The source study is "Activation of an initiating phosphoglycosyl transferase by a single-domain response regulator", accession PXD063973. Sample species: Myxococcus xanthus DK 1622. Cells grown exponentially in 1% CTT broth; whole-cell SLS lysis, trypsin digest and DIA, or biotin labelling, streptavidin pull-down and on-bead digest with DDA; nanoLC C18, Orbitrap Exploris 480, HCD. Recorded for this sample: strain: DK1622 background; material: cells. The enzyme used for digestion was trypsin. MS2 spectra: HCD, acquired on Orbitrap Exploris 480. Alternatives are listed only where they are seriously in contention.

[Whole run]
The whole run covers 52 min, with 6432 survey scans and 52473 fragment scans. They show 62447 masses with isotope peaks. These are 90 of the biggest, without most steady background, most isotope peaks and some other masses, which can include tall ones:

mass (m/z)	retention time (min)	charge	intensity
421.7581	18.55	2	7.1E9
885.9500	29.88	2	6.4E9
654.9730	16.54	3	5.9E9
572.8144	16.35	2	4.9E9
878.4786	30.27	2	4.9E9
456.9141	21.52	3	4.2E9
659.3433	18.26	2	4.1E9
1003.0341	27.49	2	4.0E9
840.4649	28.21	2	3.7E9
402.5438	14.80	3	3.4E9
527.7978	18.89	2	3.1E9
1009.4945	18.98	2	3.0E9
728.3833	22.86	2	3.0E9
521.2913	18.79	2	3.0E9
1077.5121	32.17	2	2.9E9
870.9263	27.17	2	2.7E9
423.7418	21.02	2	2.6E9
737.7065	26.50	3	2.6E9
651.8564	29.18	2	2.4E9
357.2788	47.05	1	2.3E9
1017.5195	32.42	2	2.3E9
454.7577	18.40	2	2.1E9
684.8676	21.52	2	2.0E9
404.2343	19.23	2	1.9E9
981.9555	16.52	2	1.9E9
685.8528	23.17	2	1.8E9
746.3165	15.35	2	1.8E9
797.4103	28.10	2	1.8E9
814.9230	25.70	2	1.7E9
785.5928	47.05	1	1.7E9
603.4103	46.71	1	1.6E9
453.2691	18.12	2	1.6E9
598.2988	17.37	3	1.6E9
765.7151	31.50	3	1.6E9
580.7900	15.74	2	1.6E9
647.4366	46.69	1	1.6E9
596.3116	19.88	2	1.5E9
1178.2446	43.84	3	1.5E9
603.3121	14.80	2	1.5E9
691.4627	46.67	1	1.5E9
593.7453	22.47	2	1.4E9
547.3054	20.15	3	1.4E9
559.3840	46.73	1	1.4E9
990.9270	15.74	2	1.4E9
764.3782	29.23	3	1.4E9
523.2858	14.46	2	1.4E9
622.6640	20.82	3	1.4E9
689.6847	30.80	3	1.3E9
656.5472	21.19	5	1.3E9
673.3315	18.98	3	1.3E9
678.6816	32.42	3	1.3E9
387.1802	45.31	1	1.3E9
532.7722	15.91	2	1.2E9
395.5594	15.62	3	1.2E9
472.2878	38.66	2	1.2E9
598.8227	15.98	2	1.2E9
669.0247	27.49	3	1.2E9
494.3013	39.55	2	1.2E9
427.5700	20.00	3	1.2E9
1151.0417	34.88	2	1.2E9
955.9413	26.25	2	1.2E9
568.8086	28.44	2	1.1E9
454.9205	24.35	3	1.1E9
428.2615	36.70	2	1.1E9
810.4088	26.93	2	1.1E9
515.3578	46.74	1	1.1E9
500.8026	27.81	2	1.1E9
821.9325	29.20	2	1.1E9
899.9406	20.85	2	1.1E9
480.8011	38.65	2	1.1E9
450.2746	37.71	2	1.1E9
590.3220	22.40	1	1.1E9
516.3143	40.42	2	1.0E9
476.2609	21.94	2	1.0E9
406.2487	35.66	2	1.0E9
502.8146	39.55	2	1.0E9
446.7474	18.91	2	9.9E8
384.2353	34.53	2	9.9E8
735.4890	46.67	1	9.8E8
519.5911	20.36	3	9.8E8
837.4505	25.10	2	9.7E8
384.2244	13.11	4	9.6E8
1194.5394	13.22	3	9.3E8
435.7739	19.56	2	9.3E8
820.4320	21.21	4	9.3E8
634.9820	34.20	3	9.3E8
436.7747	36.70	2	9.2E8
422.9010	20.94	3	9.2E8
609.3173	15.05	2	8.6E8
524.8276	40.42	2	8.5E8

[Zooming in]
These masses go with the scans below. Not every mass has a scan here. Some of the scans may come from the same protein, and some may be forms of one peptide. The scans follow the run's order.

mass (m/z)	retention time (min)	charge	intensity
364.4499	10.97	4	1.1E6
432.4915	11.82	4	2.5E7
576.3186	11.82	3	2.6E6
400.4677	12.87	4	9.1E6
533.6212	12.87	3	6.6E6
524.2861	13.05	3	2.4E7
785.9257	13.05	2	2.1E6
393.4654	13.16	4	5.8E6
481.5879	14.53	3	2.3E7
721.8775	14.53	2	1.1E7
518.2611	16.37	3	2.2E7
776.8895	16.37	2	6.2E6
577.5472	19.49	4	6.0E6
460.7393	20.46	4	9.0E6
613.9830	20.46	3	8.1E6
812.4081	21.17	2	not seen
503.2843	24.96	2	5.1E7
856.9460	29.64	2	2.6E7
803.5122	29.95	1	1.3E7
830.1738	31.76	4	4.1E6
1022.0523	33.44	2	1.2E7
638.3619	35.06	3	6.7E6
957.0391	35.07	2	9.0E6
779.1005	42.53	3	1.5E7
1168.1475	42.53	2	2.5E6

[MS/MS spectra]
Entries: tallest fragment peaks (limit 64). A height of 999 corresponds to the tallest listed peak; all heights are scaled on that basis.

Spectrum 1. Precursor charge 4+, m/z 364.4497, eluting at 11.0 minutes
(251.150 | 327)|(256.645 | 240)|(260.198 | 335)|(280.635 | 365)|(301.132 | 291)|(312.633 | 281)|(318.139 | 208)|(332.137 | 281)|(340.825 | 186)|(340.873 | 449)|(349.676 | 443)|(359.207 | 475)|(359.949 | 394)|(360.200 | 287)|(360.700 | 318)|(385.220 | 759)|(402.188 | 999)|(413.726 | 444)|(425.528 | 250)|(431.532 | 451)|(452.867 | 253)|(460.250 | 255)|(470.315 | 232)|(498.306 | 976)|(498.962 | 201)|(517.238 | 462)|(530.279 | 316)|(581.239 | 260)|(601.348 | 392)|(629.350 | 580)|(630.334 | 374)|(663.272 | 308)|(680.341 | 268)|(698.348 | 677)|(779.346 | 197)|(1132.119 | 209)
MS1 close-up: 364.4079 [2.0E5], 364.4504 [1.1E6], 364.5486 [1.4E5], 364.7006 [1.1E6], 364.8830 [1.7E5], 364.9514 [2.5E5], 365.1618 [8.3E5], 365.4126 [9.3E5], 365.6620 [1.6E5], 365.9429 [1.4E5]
Ranking:
  VRELMKGEDHLK 0.99
Source protein: Chaperone protein HscA homolog (hscA, Q1D2G2)
Peak labels:
mz,ion
256.65,y4^2+
260.20,y2
349.68,y6^2+
359.95,prec-H2O^4+
360.20,prec-NH3^4+
385.22,b3
413.73,y7^2+
498.31,b4
530.28,internal RELM
601.35,a5
629.35,b5
680.34,y6-H2O
698.35,y6

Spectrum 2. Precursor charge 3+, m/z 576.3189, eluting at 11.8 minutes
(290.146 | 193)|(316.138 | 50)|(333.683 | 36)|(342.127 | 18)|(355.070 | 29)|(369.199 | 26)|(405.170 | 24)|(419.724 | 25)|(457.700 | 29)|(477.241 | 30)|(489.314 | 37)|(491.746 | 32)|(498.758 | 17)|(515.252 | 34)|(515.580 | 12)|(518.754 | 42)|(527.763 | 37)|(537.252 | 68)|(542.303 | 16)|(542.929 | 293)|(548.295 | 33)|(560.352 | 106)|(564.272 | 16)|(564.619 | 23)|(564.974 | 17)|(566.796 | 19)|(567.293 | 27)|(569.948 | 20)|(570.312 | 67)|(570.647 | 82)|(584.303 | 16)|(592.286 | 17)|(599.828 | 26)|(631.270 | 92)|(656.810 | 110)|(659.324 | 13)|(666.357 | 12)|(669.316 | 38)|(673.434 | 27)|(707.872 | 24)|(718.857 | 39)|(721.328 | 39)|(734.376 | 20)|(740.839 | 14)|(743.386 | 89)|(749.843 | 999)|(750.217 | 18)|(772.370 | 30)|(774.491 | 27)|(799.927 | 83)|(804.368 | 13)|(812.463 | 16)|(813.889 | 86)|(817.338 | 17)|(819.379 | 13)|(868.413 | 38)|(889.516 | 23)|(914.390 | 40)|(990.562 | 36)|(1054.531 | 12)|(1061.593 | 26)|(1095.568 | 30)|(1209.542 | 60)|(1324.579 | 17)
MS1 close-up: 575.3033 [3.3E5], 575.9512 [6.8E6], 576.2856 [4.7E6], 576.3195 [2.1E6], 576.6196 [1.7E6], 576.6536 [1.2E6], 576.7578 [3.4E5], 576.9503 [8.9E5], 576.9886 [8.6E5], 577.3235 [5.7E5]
Ranking:
  KLASEHATDTIASVKR 0.99
Source protein: Chaperone protein HscA homolog (hscA, Q1D2G2)
Peak labels:
mz,ion
333.68,b6^2+
369.20,b7^2+
419.72,b8^2+
477.24,b9^2+
489.31,y4
518.75,b10-H2O^2+
527.76,b10^2+
560.35,y5
570.31,prec-H2O^3+
570.65,prec-NH3^3+
584.30,b11^2+
599.83,y11^2+
666.36,b6
673.43,y6
707.87,y13^2+
734.38,y14-H2O^2+
743.39,y14^2+
774.49,y7
799.93,y15^2+
889.52,y8
990.56,y9
1054.53,b10
1061.59,y10
Probable co-eluting peptide: VKGEERIPGEPEDDR (3+, m/z 575.95): y2 290.15, y3 405.17, y5 631.27, b7 812.46, y7 817.34, y8 914.39

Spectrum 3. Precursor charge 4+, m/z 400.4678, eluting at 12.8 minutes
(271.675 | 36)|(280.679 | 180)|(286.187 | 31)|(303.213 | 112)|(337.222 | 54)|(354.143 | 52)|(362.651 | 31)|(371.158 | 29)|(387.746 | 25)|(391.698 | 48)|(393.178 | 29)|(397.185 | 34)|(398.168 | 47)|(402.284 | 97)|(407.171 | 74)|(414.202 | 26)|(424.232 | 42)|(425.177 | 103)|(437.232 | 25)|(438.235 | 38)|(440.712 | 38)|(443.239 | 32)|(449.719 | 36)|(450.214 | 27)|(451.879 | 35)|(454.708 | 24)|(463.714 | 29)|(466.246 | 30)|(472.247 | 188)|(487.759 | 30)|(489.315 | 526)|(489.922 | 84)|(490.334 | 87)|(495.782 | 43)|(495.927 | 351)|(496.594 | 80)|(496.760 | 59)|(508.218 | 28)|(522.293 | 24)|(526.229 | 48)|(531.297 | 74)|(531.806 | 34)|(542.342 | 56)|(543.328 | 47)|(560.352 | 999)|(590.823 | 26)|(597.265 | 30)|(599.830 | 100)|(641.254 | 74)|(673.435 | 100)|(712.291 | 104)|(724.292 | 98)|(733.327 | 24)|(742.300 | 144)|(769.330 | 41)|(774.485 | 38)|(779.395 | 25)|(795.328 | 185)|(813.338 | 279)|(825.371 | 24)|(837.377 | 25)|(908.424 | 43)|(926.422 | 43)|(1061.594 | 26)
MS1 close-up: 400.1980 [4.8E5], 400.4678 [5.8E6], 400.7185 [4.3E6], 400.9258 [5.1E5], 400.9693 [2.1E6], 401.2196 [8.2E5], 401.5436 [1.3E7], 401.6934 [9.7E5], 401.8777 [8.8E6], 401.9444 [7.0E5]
Compared with scan 2, the neutral mass is about 128.09 Da lighter. Recurring here: that scan's y4, y5, y6, y7, y10 and y11^2+. Shifted by that mass, divided by the ion's charge: scan 2's b10 to 926.42 (b9 here), b10^2+ to 463.71 (b9^2+ here).
Ranking:
  LASEHATDTIASVKR 0.99
Source protein: Chaperone protein HscA homolog (hscA, Q1D2G2)
Peak labels:
mz,ion
271.68,y5-H2O^2+
280.68,y5^2+
286.19,y2-NH3
303.21,y2
337.22,y6^2+
354.14,internal SEH
387.75,y7^2+
402.28,y3
425.18,internal ASEH
443.24,y12^3+
454.71,b9-H2O^2+
463.71,b9^2+
472.25,y13^3+
489.32,y4
495.78,y9^2+
495.93,y14^3+
522.29,y10-H2O^2+
531.30,y10^2+
542.34,y5-H2O
543.33,y5-NH3
560.35,y5
590.82,y11-H2O^2+
599.83,y11^2+
673.44,y6
774.49,y7
825.37,b8
926.42,b9
1061.59,y10

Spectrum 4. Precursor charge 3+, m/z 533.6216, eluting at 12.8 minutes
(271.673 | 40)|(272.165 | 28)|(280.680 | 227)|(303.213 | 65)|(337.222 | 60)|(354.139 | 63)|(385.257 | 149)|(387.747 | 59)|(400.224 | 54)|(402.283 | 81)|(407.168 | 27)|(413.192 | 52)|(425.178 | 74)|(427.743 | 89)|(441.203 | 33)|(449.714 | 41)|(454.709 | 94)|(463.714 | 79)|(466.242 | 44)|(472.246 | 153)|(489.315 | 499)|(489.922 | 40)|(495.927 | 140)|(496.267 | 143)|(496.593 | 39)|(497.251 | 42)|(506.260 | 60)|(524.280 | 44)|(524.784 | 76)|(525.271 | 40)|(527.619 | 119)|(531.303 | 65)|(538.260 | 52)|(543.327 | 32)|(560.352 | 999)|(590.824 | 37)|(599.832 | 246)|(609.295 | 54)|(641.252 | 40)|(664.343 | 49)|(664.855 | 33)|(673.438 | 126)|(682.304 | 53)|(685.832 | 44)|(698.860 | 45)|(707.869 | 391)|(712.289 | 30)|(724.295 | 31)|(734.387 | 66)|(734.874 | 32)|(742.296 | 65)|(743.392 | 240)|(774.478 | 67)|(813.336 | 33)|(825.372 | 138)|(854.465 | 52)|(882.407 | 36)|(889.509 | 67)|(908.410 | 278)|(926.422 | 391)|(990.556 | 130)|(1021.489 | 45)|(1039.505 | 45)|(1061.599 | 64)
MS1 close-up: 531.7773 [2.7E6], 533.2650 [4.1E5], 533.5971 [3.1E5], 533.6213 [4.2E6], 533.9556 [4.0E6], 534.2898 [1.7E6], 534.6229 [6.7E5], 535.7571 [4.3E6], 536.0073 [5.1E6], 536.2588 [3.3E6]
The same neutral mass as scan 3, at another charge and at about the same time. The peaks in common include that scan's y6^2+, y7, y7^2+, y10, y10^2+, y11^2+, y13^3+ and y14^3+.
Ranking:
  LASEHATDTIASVKR 0.99
Source protein: Chaperone protein HscA homolog (hscA, Q1D2G2)
Peak labels:
mz,ion
271.67,y5-H2O^2+
272.17,b3
280.68,y5^2+
303.21,y2
337.22,y6^2+
354.14,internal SEH
385.26,y3-NH3
387.75,y7^2+
402.28,y3
413.19,b8^2+
425.18,internal ASEH
454.71,b9-H2O^2+
463.71,b9^2+
472.25,y13^3+
489.32,y4
495.93,y14^3+
527.62,prec-H2O^3+
531.30,y10^2+
538.26,b5
543.33,y5-NH3
560.35,y5
590.82,y11-H2O^2+
599.83,y11^2+
609.30,b6
664.34,y12^2+
673.44,y6
698.86,y13-H2O^2+
707.87,y13^2+
734.39,y14-H2O^2+
734.87,y14-NH3^2+
743.39,y14^2+
774.48,y7
825.37,b8
889.51,y8
908.41,b9-H2O
926.42,b9
990.56,y9
1021.49,b10-H2O
1039.51,b10
1061.60,y10

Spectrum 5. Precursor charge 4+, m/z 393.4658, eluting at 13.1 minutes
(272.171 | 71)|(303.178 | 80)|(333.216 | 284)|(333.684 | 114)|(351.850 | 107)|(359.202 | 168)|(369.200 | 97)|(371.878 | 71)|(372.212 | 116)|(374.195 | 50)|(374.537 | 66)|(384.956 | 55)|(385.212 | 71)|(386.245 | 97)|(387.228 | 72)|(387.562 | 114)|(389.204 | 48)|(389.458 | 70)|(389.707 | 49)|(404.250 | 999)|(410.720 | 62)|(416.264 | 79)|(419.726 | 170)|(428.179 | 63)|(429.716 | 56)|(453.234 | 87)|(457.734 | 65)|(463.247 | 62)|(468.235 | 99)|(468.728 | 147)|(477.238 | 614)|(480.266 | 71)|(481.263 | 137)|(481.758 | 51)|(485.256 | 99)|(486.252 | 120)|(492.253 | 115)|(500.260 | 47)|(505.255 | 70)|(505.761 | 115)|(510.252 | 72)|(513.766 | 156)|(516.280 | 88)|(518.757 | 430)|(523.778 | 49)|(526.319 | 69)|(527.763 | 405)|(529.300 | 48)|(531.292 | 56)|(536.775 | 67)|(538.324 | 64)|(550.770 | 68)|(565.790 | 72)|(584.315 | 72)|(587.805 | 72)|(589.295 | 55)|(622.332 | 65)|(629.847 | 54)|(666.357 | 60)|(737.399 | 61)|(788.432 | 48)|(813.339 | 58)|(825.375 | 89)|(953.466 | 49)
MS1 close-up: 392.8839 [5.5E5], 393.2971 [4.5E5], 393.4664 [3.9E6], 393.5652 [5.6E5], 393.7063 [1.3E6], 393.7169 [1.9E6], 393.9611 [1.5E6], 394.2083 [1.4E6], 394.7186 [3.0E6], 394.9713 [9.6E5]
Relative to scan 2, this peptide measures about 156.10 Da lighter. Recurring here: scan 2's b6, b6^2+, b7^2+, b8^2+, b9^2+, b10^2+ and b11^2+. Moved by the same mass: that scan's y4 to 333.22 (y3 here), y5 to 404.25 (y4 here).
Ranking:
  KLASEHATDTIASVK 0.99
Source protein: Chaperone protein HscA homolog (hscA, Q1D2G2)
Peak labels:
mz,ion
333.22,y3
333.68,b6^2+
369.20,b7^2+
386.25,y4-H2O
387.23,y4-NH3
389.20,prec-NH3^4+
389.46,prec-NH3^4+ iso1
389.71,prec-NH3^4+ iso2
404.25,y4
410.72,b8-H2O^2+
419.73,b8^2+
468.24,b9-H2O^2+
468.73,b9-NH3^2+
477.24,b9^2+
518.76,b10-H2O^2+
527.76,b10^2+
529.30,b5
584.32,b11^2+
666.36,b6
737.40,b7
953.47,b9

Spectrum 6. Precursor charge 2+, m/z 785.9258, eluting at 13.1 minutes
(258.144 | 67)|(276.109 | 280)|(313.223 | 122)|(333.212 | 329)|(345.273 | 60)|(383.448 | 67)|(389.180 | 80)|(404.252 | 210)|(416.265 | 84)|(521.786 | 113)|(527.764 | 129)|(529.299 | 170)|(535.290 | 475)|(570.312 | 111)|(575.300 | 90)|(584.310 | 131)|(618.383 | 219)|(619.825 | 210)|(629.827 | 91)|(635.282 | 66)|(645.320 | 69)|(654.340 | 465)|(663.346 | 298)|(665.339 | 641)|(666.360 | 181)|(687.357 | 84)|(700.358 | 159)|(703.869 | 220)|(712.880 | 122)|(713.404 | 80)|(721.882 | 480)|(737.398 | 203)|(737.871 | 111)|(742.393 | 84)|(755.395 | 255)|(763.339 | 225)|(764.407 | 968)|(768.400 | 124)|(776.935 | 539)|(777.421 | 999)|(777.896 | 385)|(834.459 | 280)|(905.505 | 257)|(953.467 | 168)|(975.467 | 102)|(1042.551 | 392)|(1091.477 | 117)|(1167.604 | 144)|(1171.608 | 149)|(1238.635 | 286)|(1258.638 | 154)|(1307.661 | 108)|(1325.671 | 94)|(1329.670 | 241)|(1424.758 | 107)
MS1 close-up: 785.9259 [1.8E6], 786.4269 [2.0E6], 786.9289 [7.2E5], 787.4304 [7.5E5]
Same neutral mass as scan 5, in a different charge state and at about the same time. The peaks in common include that scan's b5, b6, b7, b9, b10^2+, b11^2+, y3 and y4.
Ranking:
  KLASEHATDTIASVK 0.99
Source protein: Chaperone protein HscA homolog (hscA, Q1D2G2)
Peak labels:
mz,ion
258.14,internal ASV
313.22,b3
333.21,y3
404.25,y4
521.79,y10^2+
527.76,b10^2+
529.30,b5
575.30,b11-H2O^2+
584.31,b11^2+
618.38,y6
619.83,b12^2+
629.83,y12^2+
654.34,b13-H2O^2+
663.35,b13^2+
665.34,y13^2+
666.36,b6
703.87,b14-H2O^2+
712.88,b14^2+
721.88,y14^2+
737.40,b7
776.94,prec-H2O^2+
777.42,prec-NH3^2+
834.46,y8
905.51,y9
953.47,b9
1042.55,y10
1167.60,b11
1171.61,y11
1238.64,b12
1258.64,y12
1307.66,b13-H2O
1325.67,b13
1329.67,y13
1424.76,b14

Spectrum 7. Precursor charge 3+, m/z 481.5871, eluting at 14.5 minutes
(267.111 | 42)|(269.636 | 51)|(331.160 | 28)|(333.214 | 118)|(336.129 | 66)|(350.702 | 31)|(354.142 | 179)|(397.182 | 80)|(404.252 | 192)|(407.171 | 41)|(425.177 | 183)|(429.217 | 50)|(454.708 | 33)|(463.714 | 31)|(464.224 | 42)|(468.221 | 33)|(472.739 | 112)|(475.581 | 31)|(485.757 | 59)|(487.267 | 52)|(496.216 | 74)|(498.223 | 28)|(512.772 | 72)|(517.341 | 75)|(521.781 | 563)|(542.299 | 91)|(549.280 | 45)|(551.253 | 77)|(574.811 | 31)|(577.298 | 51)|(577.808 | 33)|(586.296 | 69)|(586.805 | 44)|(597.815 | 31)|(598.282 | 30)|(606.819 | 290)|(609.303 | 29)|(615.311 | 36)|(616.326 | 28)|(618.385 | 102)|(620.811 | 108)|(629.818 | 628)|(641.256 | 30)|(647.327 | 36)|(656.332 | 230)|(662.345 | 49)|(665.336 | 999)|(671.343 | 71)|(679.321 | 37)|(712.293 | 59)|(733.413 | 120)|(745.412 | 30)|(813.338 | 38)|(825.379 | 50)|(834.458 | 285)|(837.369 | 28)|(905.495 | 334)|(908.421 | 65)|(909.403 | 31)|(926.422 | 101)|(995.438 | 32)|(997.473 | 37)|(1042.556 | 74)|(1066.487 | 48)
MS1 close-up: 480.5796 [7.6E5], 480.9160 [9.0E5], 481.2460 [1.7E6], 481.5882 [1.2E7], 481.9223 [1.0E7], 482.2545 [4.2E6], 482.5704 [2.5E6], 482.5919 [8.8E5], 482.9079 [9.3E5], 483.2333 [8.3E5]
Compared with scan 5, the neutral mass is about 128.09 Da lighter. The peaks in common include that scan's y3 and y4. Moved by the same mass, divided by the ion's charge: scan 5's b6^2+ to 269.64 (b5^2+ here), b7 to 609.30 (b6 here), b9 to 825.38 (b8 here), b10^2+ to 463.71 (b9^2+ here).
Ranking:
  LASEHATDTIASVK 0.99
Source protein: Chaperone protein HscA homolog (hscA, Q1D2G2)
Peak labels:
mz,ion
267.11,internal EH
269.64,b5^2+
333.21,y3
336.13,internal SEH-H2O
354.14,internal SEH
404.25,y4
425.18,internal ASEH
454.71,b9-H2O^2+
463.71,b9^2+
475.58,prec-H2O^3+
512.77,y10-H2O^2+
517.34,y5
521.78,y10^2+
577.30,y11-H2O^2+
586.30,y11^2+
609.30,b6
618.39,y6
620.81,y12-H2O^2+
629.82,y12^2+
656.33,y13-H2O^2+
665.34,y13^2+
733.41,y7
825.38,b8
834.46,y8
905.50,y9
908.42,b9-H2O
926.42,b9
1042.56,y10

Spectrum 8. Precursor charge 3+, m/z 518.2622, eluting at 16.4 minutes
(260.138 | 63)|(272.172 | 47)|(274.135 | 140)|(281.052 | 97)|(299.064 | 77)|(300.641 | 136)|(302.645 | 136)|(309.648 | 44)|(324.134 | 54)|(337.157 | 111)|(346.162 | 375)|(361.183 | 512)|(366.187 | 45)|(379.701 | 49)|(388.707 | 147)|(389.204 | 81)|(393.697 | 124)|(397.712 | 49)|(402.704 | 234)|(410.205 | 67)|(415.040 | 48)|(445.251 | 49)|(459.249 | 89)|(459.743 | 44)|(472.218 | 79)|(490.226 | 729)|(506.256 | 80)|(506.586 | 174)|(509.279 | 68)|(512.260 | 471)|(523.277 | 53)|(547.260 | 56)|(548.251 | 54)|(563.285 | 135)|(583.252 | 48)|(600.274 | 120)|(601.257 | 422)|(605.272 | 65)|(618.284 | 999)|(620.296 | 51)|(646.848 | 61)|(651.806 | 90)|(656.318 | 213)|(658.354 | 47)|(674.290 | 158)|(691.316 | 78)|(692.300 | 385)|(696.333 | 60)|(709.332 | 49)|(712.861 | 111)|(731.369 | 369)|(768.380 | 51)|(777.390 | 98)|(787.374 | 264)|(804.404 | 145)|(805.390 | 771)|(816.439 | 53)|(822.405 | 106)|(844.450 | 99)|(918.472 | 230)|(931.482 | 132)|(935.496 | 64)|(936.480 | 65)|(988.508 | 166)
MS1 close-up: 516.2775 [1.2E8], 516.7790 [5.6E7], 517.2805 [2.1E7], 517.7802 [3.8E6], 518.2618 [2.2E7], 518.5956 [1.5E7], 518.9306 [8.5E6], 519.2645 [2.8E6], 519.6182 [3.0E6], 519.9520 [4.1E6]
Ranking:
  QLGEHGSLLQEGER 0.99
Source protein: Chaperone protein HscA homolog (hscA, Q1D2G2)
Peak labels:
mz,ion
274.14,b5-H2O^2+
300.64,y5-H2O^2+
302.65,b6-H2O^2+
309.65,y5^2+
346.16,b7-H2O^2+
361.18,y3
366.19,y6^2+
402.70,b8-H2O^2+
410.21,b4-H2O
459.25,b9-H2O^2+
459.74,b9-NH3^2+
472.22,y4-H2O
490.23,y4
512.26,prec-H2O^3+
523.28,b10-H2O^2+
547.26,b5-H2O
548.25,b5-NH3
563.29,y10^2+
600.27,y5-H2O
601.26,y5-NH3
605.27,b6-NH3
618.28,y5
656.32,y12^2+
691.32,b7-H2O
692.30,b7-NH3
709.33,b7
712.86,y13^2+
731.37,y6
804.40,b8-H2O
805.39,b8-NH3
822.41,b8
844.45,y7
918.47,b9-NH3
931.48,y8
935.50,b9
988.51,y9

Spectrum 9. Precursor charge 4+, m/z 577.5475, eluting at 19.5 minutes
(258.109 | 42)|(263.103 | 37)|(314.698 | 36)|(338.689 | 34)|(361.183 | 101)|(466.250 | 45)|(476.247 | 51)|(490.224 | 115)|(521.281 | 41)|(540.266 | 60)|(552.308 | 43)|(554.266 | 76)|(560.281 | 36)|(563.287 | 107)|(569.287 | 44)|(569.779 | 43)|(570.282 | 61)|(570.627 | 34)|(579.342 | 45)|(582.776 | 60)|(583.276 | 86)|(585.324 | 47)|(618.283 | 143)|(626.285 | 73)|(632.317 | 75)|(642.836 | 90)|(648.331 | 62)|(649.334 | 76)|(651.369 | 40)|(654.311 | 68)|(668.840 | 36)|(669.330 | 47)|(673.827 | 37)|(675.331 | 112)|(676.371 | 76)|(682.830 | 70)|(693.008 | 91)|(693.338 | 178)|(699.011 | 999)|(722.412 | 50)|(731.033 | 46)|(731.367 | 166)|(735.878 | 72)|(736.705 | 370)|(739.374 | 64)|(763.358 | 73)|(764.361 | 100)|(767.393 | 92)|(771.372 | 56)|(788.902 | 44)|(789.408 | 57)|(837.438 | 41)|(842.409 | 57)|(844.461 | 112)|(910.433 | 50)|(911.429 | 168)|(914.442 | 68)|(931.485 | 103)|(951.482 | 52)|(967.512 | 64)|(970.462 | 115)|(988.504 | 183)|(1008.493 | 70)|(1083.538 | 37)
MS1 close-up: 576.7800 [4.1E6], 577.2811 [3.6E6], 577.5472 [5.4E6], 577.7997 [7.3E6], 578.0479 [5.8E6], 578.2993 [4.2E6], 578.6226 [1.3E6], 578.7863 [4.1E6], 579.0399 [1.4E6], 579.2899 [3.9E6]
Relative to scan 8, the neutral mass is about 754.40 Da heavier. Shared peaks include that scan's y3, y4, y5, y6, y7, y8, y9 and y10^2+.
Ranking:
  VLAEADRQLGEHGSLLQEGER 0.99
Source protein: Chaperone protein HscA homolog (hscA, Q1D2G2)
Peak labels:
mz,ion
258.11,internal QE
361.18,y3
466.25,y8^2+
490.22,y4
563.29,y10^2+
618.28,y5
632.32,y17^3+
675.33,y18^3+
699.01,y19^3+
731.37,y6
736.71,y20^3+
788.90,b15^2+
789.41,b15^2+ iso1
844.46,y7
931.49,y8
988.50,y9

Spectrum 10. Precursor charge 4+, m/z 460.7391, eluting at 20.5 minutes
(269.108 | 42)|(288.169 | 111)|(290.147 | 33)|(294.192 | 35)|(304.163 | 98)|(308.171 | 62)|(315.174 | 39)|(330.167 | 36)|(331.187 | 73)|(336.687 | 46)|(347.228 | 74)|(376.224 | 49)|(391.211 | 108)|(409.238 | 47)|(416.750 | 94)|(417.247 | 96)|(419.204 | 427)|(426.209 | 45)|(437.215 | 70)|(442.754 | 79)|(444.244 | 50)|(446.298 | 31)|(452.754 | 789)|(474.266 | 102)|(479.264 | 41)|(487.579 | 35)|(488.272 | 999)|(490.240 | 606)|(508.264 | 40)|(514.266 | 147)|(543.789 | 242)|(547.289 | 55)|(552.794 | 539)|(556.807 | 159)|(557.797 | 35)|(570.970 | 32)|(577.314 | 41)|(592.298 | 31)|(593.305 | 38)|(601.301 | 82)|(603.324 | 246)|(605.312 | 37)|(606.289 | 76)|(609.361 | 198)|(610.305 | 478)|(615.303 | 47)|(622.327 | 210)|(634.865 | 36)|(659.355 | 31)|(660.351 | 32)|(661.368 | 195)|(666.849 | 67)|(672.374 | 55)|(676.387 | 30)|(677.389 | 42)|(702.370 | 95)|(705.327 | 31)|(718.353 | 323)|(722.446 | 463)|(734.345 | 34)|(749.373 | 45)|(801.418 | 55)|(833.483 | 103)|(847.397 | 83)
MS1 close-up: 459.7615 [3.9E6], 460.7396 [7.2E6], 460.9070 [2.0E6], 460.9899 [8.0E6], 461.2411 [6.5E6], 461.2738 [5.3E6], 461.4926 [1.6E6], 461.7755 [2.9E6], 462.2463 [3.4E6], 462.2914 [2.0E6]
Ranking:
  EAVHALDEASRPFIER 0.99
Source protein: Chaperone protein HscA homolog (hscA, Q1D2G2)
Peak labels:
mz,ion
304.16,y2
308.17,internal AVH
331.19,y5^2+
409.24,y6^2+
417.25,y3
419.20,b4-H2O
437.22,b4
444.24,y7-NH3^2+
452.75,y7^2+
479.26,y8-H2O^2+
488.27,y8^2+
490.24,b5-H2O
514.27,y13^3+
543.79,y9-H2O^2+
547.29,y14^3+
552.79,y9^2+
570.97,y15^3+
601.30,y10-H2O^2+
603.32,b6-H2O
610.31,y10^2+
661.37,y5
666.85,y11^2+
702.37,y12^2+
718.35,b7-H2O
847.40,b8-H2O
Probable co-eluting peptide: AQIYVLSK (2+, m/z 461.27): y3 347.23, y4 446.30, y5 609.36, y6 722.45

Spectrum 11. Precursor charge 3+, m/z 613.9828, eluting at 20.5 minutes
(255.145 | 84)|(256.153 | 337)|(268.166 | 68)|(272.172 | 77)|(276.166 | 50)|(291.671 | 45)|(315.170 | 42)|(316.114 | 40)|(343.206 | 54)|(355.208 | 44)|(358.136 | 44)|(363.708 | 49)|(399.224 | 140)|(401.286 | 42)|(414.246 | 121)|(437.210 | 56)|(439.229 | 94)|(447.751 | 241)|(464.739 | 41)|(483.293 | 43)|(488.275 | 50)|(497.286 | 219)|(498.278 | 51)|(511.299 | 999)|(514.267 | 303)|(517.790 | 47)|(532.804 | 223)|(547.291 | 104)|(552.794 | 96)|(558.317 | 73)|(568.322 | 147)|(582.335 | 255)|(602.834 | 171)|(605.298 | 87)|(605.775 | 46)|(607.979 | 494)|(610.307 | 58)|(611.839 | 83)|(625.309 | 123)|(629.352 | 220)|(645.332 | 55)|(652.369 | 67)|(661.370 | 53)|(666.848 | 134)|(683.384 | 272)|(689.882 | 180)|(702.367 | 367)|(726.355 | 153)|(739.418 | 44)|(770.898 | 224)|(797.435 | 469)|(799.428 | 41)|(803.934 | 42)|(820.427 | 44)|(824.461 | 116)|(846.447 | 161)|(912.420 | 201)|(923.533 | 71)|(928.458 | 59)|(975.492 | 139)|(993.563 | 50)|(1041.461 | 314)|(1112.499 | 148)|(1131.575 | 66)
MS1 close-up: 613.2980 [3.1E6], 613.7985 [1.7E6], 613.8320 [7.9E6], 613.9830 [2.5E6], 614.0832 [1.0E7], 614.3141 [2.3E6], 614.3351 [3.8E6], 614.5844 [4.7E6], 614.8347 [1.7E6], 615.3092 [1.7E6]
The same neutral mass as scan 10, at another charge and at about the same time. Recurring here: scan 10's b4, y5, y8^2+, y9^2+, y10^2+, y11^2+, y12^2+ and y13^3+.
Ranking:
  EAVHALDEASRPFIER 0.99
Source protein: Chaperone protein HscA homolog (hscA, Q1D2G2)
Peak labels:
mz,ion
437.21,b4
488.28,y8^2+
514.27,y13^3+
547.29,y4-NH3
552.79,y9^2+
607.98,prec-H2O^3+
610.31,y10^2+
661.37,y5
666.85,y11^2+
702.37,y12^2+
770.90,y13^2+
820.43,y14^2+
Probable co-eluting peptide: LAEDATWYTR (2+, m/z 613.30): y2 276.17, y3 439.23, y4 625.31, y5 726.36, y7 912.42, y8 1041.46, y9 1112.50

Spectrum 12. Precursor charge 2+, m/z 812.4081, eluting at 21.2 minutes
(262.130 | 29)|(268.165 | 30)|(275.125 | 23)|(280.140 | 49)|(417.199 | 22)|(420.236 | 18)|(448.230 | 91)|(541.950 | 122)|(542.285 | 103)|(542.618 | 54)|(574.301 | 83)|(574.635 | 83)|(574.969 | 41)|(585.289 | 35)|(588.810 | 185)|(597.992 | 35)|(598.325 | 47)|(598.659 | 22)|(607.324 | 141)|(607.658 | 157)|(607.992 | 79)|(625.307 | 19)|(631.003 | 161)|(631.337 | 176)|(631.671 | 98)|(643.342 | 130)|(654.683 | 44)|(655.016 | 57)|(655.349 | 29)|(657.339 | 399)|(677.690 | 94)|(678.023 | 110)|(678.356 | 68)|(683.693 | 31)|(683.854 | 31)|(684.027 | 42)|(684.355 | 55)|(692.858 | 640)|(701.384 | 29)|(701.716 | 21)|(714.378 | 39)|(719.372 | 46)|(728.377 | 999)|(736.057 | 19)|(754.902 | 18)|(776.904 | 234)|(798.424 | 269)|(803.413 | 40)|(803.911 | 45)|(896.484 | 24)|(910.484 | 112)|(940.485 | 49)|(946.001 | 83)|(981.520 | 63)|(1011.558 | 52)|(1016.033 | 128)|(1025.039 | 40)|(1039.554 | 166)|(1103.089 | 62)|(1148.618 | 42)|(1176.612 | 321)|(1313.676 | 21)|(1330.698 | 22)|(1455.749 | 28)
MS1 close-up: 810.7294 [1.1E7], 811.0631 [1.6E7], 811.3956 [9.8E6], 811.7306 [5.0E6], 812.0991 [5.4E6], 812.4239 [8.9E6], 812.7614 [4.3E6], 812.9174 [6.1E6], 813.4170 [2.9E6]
Ranking:
  DGQTGLDVHVLQGER 0.60
  VDYAAFRSAMTHVR 0.15
Different peptides fit this precursor.
Source protein: Chaperone protein HscA homolog (hscA, Q1D2G2), if the peptide is right
Peak labels (first sequence):
mz,ion
585.29,y5-NH3
684.36,y6-NH3
701.38,y6
754.90,y14^2+
803.41,prec-H2O^2+
803.91,prec-NH3^2+
1148.62,y10-NH3

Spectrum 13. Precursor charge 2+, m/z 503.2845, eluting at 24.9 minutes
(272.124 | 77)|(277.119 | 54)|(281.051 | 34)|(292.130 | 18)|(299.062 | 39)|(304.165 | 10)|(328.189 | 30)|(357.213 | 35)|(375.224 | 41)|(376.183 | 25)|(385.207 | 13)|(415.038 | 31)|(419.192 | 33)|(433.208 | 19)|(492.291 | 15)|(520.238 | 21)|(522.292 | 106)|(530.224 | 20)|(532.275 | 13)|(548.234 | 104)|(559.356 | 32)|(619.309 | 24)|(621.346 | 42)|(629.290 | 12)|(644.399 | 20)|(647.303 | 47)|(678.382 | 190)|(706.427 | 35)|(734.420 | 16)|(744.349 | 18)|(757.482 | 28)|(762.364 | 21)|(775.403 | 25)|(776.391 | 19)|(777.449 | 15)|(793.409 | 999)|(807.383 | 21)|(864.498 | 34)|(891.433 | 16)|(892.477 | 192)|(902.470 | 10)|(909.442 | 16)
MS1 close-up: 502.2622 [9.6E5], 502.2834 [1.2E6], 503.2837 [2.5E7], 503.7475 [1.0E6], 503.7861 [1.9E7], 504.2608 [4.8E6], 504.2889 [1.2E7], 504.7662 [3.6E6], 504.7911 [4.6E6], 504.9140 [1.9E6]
Ranking:
  LVDGVFEVK 0.99
Source protein: Chaperone protein HscA homolog (hscA, Q1D2G2)
Peak labels:
mz,ion
272.12,internal VDG
277.12,internal FE
304.17,internal GVF
328.19,b3
357.21,y3-H2O
375.22,y3
376.18,internal VFE
385.21,b4
419.19,internal DGVF
433.21,internal GVFE
522.29,y4
678.38,y6
775.40,y7-H2O
793.41,y7
892.48,y8

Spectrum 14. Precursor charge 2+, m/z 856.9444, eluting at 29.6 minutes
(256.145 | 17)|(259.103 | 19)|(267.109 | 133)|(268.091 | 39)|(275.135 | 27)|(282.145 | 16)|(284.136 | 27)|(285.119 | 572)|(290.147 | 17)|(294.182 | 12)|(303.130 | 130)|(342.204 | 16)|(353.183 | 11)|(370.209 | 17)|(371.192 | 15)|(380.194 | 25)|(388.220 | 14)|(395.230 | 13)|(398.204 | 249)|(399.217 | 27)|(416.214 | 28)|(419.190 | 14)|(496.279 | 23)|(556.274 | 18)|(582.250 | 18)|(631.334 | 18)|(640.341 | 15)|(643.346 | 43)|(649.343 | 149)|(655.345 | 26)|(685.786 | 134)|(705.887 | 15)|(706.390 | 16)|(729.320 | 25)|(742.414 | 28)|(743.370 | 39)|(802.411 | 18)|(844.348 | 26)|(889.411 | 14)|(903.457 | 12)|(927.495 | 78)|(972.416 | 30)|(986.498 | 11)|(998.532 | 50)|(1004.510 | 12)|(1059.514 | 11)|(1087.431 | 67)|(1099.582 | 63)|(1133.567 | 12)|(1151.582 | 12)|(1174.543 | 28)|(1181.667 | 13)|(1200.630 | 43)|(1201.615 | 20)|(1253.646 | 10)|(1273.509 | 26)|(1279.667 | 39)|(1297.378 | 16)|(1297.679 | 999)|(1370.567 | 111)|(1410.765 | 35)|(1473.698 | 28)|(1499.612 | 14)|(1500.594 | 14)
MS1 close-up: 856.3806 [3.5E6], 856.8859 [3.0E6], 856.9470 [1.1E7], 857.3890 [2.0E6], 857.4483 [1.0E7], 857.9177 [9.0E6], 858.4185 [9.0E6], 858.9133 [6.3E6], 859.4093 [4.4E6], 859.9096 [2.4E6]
Ranking:
  NSTIPTTAGQVFTTFK 0.99
Source protein: Chaperone protein HscA homolog (hscA, Q1D2G2)
Peak labels:
mz,ion
275.14,a3
285.12,b3-H2O
294.18,y2
303.13,b3
371.19,internal PTTA
388.22,a4
395.23,y3
398.20,b4-H2O
416.21,b4
496.28,y4
556.27,internal PTTAGQ
640.34,y12-H2O^2+
643.35,y5
649.34,y12^2+
705.89,y13^2+
706.39,y13^2+ iso1
742.41,y6
927.50,y8
998.53,y9
1099.58,y10
1200.63,y11
1279.67,y12-H2O
1297.68,y12
1410.77,y13
Probable co-eluting peptide: VLEPWDQDFYEDR (2+, m/z 856.38): y2 290.15, b3 342.20, y3 419.19, y4 582.25, y5 729.32, y6 844.35, y8 1087.43, y9 1273.51, y10 1370.57, y11 1499.61

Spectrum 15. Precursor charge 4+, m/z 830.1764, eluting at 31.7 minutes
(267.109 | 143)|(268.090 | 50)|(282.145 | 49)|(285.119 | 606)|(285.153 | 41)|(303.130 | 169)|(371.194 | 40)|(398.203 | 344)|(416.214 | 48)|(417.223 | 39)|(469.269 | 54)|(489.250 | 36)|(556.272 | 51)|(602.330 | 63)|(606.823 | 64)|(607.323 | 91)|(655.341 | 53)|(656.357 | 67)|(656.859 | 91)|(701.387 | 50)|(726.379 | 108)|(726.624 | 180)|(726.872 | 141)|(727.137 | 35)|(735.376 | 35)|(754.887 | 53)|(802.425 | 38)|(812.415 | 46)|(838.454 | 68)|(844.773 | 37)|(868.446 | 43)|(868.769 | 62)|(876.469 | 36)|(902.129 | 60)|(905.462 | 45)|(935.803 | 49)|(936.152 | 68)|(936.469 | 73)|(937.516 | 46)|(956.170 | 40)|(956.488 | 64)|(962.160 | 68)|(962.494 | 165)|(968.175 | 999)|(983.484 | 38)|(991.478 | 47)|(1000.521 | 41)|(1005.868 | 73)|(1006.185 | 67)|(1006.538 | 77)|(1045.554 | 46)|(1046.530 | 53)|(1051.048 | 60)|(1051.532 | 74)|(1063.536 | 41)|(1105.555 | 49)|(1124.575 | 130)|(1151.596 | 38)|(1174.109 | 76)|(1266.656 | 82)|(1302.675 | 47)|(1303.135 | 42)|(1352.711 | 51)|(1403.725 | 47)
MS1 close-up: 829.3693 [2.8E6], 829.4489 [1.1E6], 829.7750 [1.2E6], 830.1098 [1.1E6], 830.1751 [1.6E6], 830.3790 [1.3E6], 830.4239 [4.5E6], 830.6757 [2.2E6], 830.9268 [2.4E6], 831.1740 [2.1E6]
Ranking:
  NSTIPTTAGQVFTTFKDGQTGLDVHVLQGER 0.99
Source protein: Chaperone protein HscA homolog (hscA, Q1D2G2)
Peak labels:
mz,ion
285.12,b3-H2O
303.13,b3
371.19,internal PTTA
398.20,b4-H2O
416.21,b4
469.27,y8^2+
489.25,y4
602.33,y5
701.39,y6
726.38,y13^2+
754.89,y14^2+
812.42,y15^2+
838.45,y7
844.77,y23^3+
868.45,y24^3+
876.47,y16^2+
902.13,y25^3+
905.46,b17^2+
935.80,y26^3+
937.52,y8
968.18,y27^3+
1000.52,y18^2+
1005.87,y28^3+
1051.05,y19^2+
1124.58,y20^2+
1174.11,y21^2+
1266.66,y23^2+
1352.71,y25^2+

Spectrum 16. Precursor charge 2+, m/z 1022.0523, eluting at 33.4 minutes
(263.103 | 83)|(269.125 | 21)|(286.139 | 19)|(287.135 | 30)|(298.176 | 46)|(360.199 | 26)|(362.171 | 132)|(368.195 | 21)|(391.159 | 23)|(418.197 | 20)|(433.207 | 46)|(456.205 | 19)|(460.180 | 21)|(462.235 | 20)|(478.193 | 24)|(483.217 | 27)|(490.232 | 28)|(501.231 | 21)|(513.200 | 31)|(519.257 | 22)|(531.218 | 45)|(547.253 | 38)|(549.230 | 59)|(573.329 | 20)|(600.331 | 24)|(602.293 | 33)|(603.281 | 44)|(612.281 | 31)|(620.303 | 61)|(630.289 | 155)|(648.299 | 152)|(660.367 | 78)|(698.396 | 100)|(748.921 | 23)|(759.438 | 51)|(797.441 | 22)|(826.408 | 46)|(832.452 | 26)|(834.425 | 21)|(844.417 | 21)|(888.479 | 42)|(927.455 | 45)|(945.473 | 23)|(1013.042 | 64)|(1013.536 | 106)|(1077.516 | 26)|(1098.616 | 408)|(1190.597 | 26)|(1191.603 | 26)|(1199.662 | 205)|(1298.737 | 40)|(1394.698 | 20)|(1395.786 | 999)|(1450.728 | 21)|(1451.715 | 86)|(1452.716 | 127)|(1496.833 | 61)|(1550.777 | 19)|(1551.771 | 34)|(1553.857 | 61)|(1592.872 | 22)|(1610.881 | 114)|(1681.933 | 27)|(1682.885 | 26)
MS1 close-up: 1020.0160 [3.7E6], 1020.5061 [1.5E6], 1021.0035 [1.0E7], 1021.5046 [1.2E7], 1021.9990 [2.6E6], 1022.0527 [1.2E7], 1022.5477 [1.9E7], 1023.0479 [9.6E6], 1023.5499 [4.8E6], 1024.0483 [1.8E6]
Ranking:
  FDVAGGTPVTPIEVSGEVLR 0.90
Source protein: Chaperone protein HscA homolog (hscA, Q1D2G2)
Peak labels:
mz,ion
263.10,b2
286.14,internal DVA
287.14,internal AGGT
298.18,internal TPV
362.17,b3
433.21,b4
462.24,a5
490.23,b5
519.26,a6
547.25,b6
573.33,y5
600.33,y11^2+
620.30,a7
630.29,b7-H2O
648.30,b7
660.37,y6
698.40,y13^2+
748.92,y14^2+
759.44,y7
826.41,b9-H2O
832.45,y17-H2O^2+
844.42,b9
888.48,y8
927.46,b10-H2O
945.47,b10
1013.04,prec-H2O^2+
1013.54,prec-NH3^2+
1098.62,y10
1199.66,y11
1298.74,y12
1395.79,y13
1496.83,y14
1553.86,y15
1592.87,y16-H2O
1610.88,y16
1681.93,y17

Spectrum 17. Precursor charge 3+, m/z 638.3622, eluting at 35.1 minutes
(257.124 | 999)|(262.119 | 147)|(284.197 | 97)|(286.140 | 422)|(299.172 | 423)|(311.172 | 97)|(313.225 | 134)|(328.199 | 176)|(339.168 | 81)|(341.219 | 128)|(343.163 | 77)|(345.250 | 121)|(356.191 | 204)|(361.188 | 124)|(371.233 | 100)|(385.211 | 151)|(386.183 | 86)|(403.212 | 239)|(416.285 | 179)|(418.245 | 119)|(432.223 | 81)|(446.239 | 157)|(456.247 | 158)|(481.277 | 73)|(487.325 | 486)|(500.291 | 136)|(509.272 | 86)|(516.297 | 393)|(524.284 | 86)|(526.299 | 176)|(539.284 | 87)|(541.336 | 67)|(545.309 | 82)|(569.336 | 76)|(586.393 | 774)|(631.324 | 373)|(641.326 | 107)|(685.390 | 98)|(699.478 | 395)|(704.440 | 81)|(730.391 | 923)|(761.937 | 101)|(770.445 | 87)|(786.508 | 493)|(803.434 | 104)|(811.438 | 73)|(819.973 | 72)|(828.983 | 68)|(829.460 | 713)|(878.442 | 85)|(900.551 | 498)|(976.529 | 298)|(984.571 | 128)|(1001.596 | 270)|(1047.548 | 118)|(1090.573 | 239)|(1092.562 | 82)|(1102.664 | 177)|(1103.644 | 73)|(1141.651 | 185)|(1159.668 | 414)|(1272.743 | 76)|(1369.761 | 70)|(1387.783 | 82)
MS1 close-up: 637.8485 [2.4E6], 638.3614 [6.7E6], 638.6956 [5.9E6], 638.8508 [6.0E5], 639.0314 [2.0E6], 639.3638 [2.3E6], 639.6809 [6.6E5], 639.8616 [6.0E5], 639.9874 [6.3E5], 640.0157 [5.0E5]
Ranking:
  GQAVGIDLGTTNSLVAAVVK 0.99
Source protein: Chaperone protein HscA homolog (hscA, Q1D2G2)
Peak labels:
mz,ion
257.12,b3
284.20,internal LVA
286.14,internal GID
328.20,a4
339.17,b4-NH3
341.22,internal AVGI
345.25,y3
356.19,b4
385.21,internal VGID
416.29,y4
487.33,y5
509.27,b6-NH3
526.30,b6
586.39,y6
641.33,b7
685.39,y14-H2O^2+
699.48,y7
770.45,y16-H2O^2+
786.51,y8
811.44,b9
819.97,y17-H2O^2+
828.98,y17^2+
900.55,y9
984.57,y10-NH3
1001.60,y10
1141.65,y12-H2O
1159.67,y12
1272.74,y13
1369.76,y14-H2O
1387.78,y14
Probable co-eluting peptide: ALNFVVDLPMR (2+, m/z 637.85): b3 299.17, y3 403.21, b4 446.24, y4 516.30, b5 545.31, y5 631.32, y6 730.39, y7 829.46, y8 976.53, y9 1090.57

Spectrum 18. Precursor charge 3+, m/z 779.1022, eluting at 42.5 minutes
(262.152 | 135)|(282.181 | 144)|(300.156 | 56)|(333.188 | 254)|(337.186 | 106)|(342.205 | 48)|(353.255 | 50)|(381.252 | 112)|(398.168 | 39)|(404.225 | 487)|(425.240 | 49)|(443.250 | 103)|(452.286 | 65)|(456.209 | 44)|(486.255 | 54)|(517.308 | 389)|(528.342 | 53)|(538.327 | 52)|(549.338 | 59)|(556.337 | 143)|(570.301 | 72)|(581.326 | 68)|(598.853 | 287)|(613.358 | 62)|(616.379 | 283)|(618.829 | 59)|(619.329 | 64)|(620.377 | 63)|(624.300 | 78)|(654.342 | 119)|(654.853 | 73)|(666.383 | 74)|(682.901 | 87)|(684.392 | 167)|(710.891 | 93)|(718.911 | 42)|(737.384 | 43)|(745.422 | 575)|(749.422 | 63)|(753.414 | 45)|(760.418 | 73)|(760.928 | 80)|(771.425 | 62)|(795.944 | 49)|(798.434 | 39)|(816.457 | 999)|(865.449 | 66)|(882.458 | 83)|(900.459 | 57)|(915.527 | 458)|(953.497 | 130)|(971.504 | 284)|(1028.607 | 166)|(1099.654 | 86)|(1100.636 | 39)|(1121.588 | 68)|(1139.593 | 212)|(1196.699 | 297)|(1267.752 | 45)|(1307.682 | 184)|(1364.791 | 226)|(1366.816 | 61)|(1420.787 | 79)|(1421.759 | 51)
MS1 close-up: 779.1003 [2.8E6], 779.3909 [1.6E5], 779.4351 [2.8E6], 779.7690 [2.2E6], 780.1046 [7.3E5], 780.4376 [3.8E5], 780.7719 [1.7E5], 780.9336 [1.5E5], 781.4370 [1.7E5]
Ranking:
  VLETLGASEAPAPALVAEVLAASR 0.99
Source protein: Chaperone protein HscA homolog (hscA, Q1D2G2)
Peak labels:
mz,ion
262.15,y2
282.18,internal PAL
300.16,internal VAE
333.19,y3
337.19,internal APAP
342.21,b3
381.25,internal PALV
404.23,y4
425.24,b4-H2O
443.25,b4
452.29,internal PALVA
517.31,y5
528.34,a5
538.33,b5-H2O
549.34,internal PAPALV
556.34,b5
581.33,internal PALVAE
598.85,y12^2+
613.36,b6
616.38,y6
666.38,b7-H2O
682.90,y14^2+
684.39,b7
745.42,y7
753.41,b8-H2O
771.43,b8
816.46,y8
882.46,b9-H2O
900.46,b9
915.53,y9
953.50,b10-H2O
971.50,b10
1028.61,y10
1099.65,y11
1121.59,b12-H2O
1139.59,b12
1196.70,y12
1307.68,b14
1364.79,y14

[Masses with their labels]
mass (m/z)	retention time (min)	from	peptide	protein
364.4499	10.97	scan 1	VRELMKGEDHLK	hscA
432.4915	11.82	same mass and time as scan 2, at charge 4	KLASEHATDTIASVKR	hscA
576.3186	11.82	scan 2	KLASEHATDTIASVKR	hscA
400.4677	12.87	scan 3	LASEHATDTIASVKR	hscA
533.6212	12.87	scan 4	LASEHATDTIASVKR	hscA
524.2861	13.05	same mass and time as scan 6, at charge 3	KLASEHATDTIASVK	hscA
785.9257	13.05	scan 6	KLASEHATDTIASVK	hscA
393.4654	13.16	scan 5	KLASEHATDTIASVK	hscA
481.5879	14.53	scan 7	LASEHATDTIASVK	hscA
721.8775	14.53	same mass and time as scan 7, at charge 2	LASEHATDTIASVK	hscA
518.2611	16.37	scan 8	QLGEHGSLLQEGER	hscA
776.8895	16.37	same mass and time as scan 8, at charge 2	QLGEHGSLLQEGER	hscA
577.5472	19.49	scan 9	VLAEADRQLGEHGSLLQEGER	hscA
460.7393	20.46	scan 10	EAVHALDEASRPFIER	hscA
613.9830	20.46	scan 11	EAVHALDEASRPFIER	hscA
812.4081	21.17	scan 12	DGQTGLDVHVLQGER (uncertain)	hscA, if the peptide is right
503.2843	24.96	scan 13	LVDGVFEVK	hscA
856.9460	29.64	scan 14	NSTIPTTAGQVFTTFK	hscA
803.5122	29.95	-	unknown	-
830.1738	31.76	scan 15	NSTIPTTAGQVFTTFKDGQTGLDVHVLQGER	hscA
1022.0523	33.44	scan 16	FDVAGGTPVTPIEVSGEVLR	hscA
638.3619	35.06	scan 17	GQAVGIDLGTTNSLVAAVVK	hscA
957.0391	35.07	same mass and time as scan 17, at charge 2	GQAVGIDLGTTNSLVAAVVK	hscA
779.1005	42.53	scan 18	VLETLGASEAPAPALVAEVLAASR	hscA
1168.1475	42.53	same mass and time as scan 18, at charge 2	VLETLGASEAPAPALVAEVLAASR	hscA

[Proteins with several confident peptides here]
- Scans 1, 2, 3, 4, 5, 6, 7, 8, 9, 10, 11, 13, 14, 15, 16, 17 and 18: 14 peptides of Chaperone protein HscA homolog (hscA, Q1D2G2). These scans cover residues 17-36, 72-87, 115-134, 219-227, 248-271, 411-441, 538-558, 568-579 and 582-597 of its 615 residues. Scan 12 may belong here too.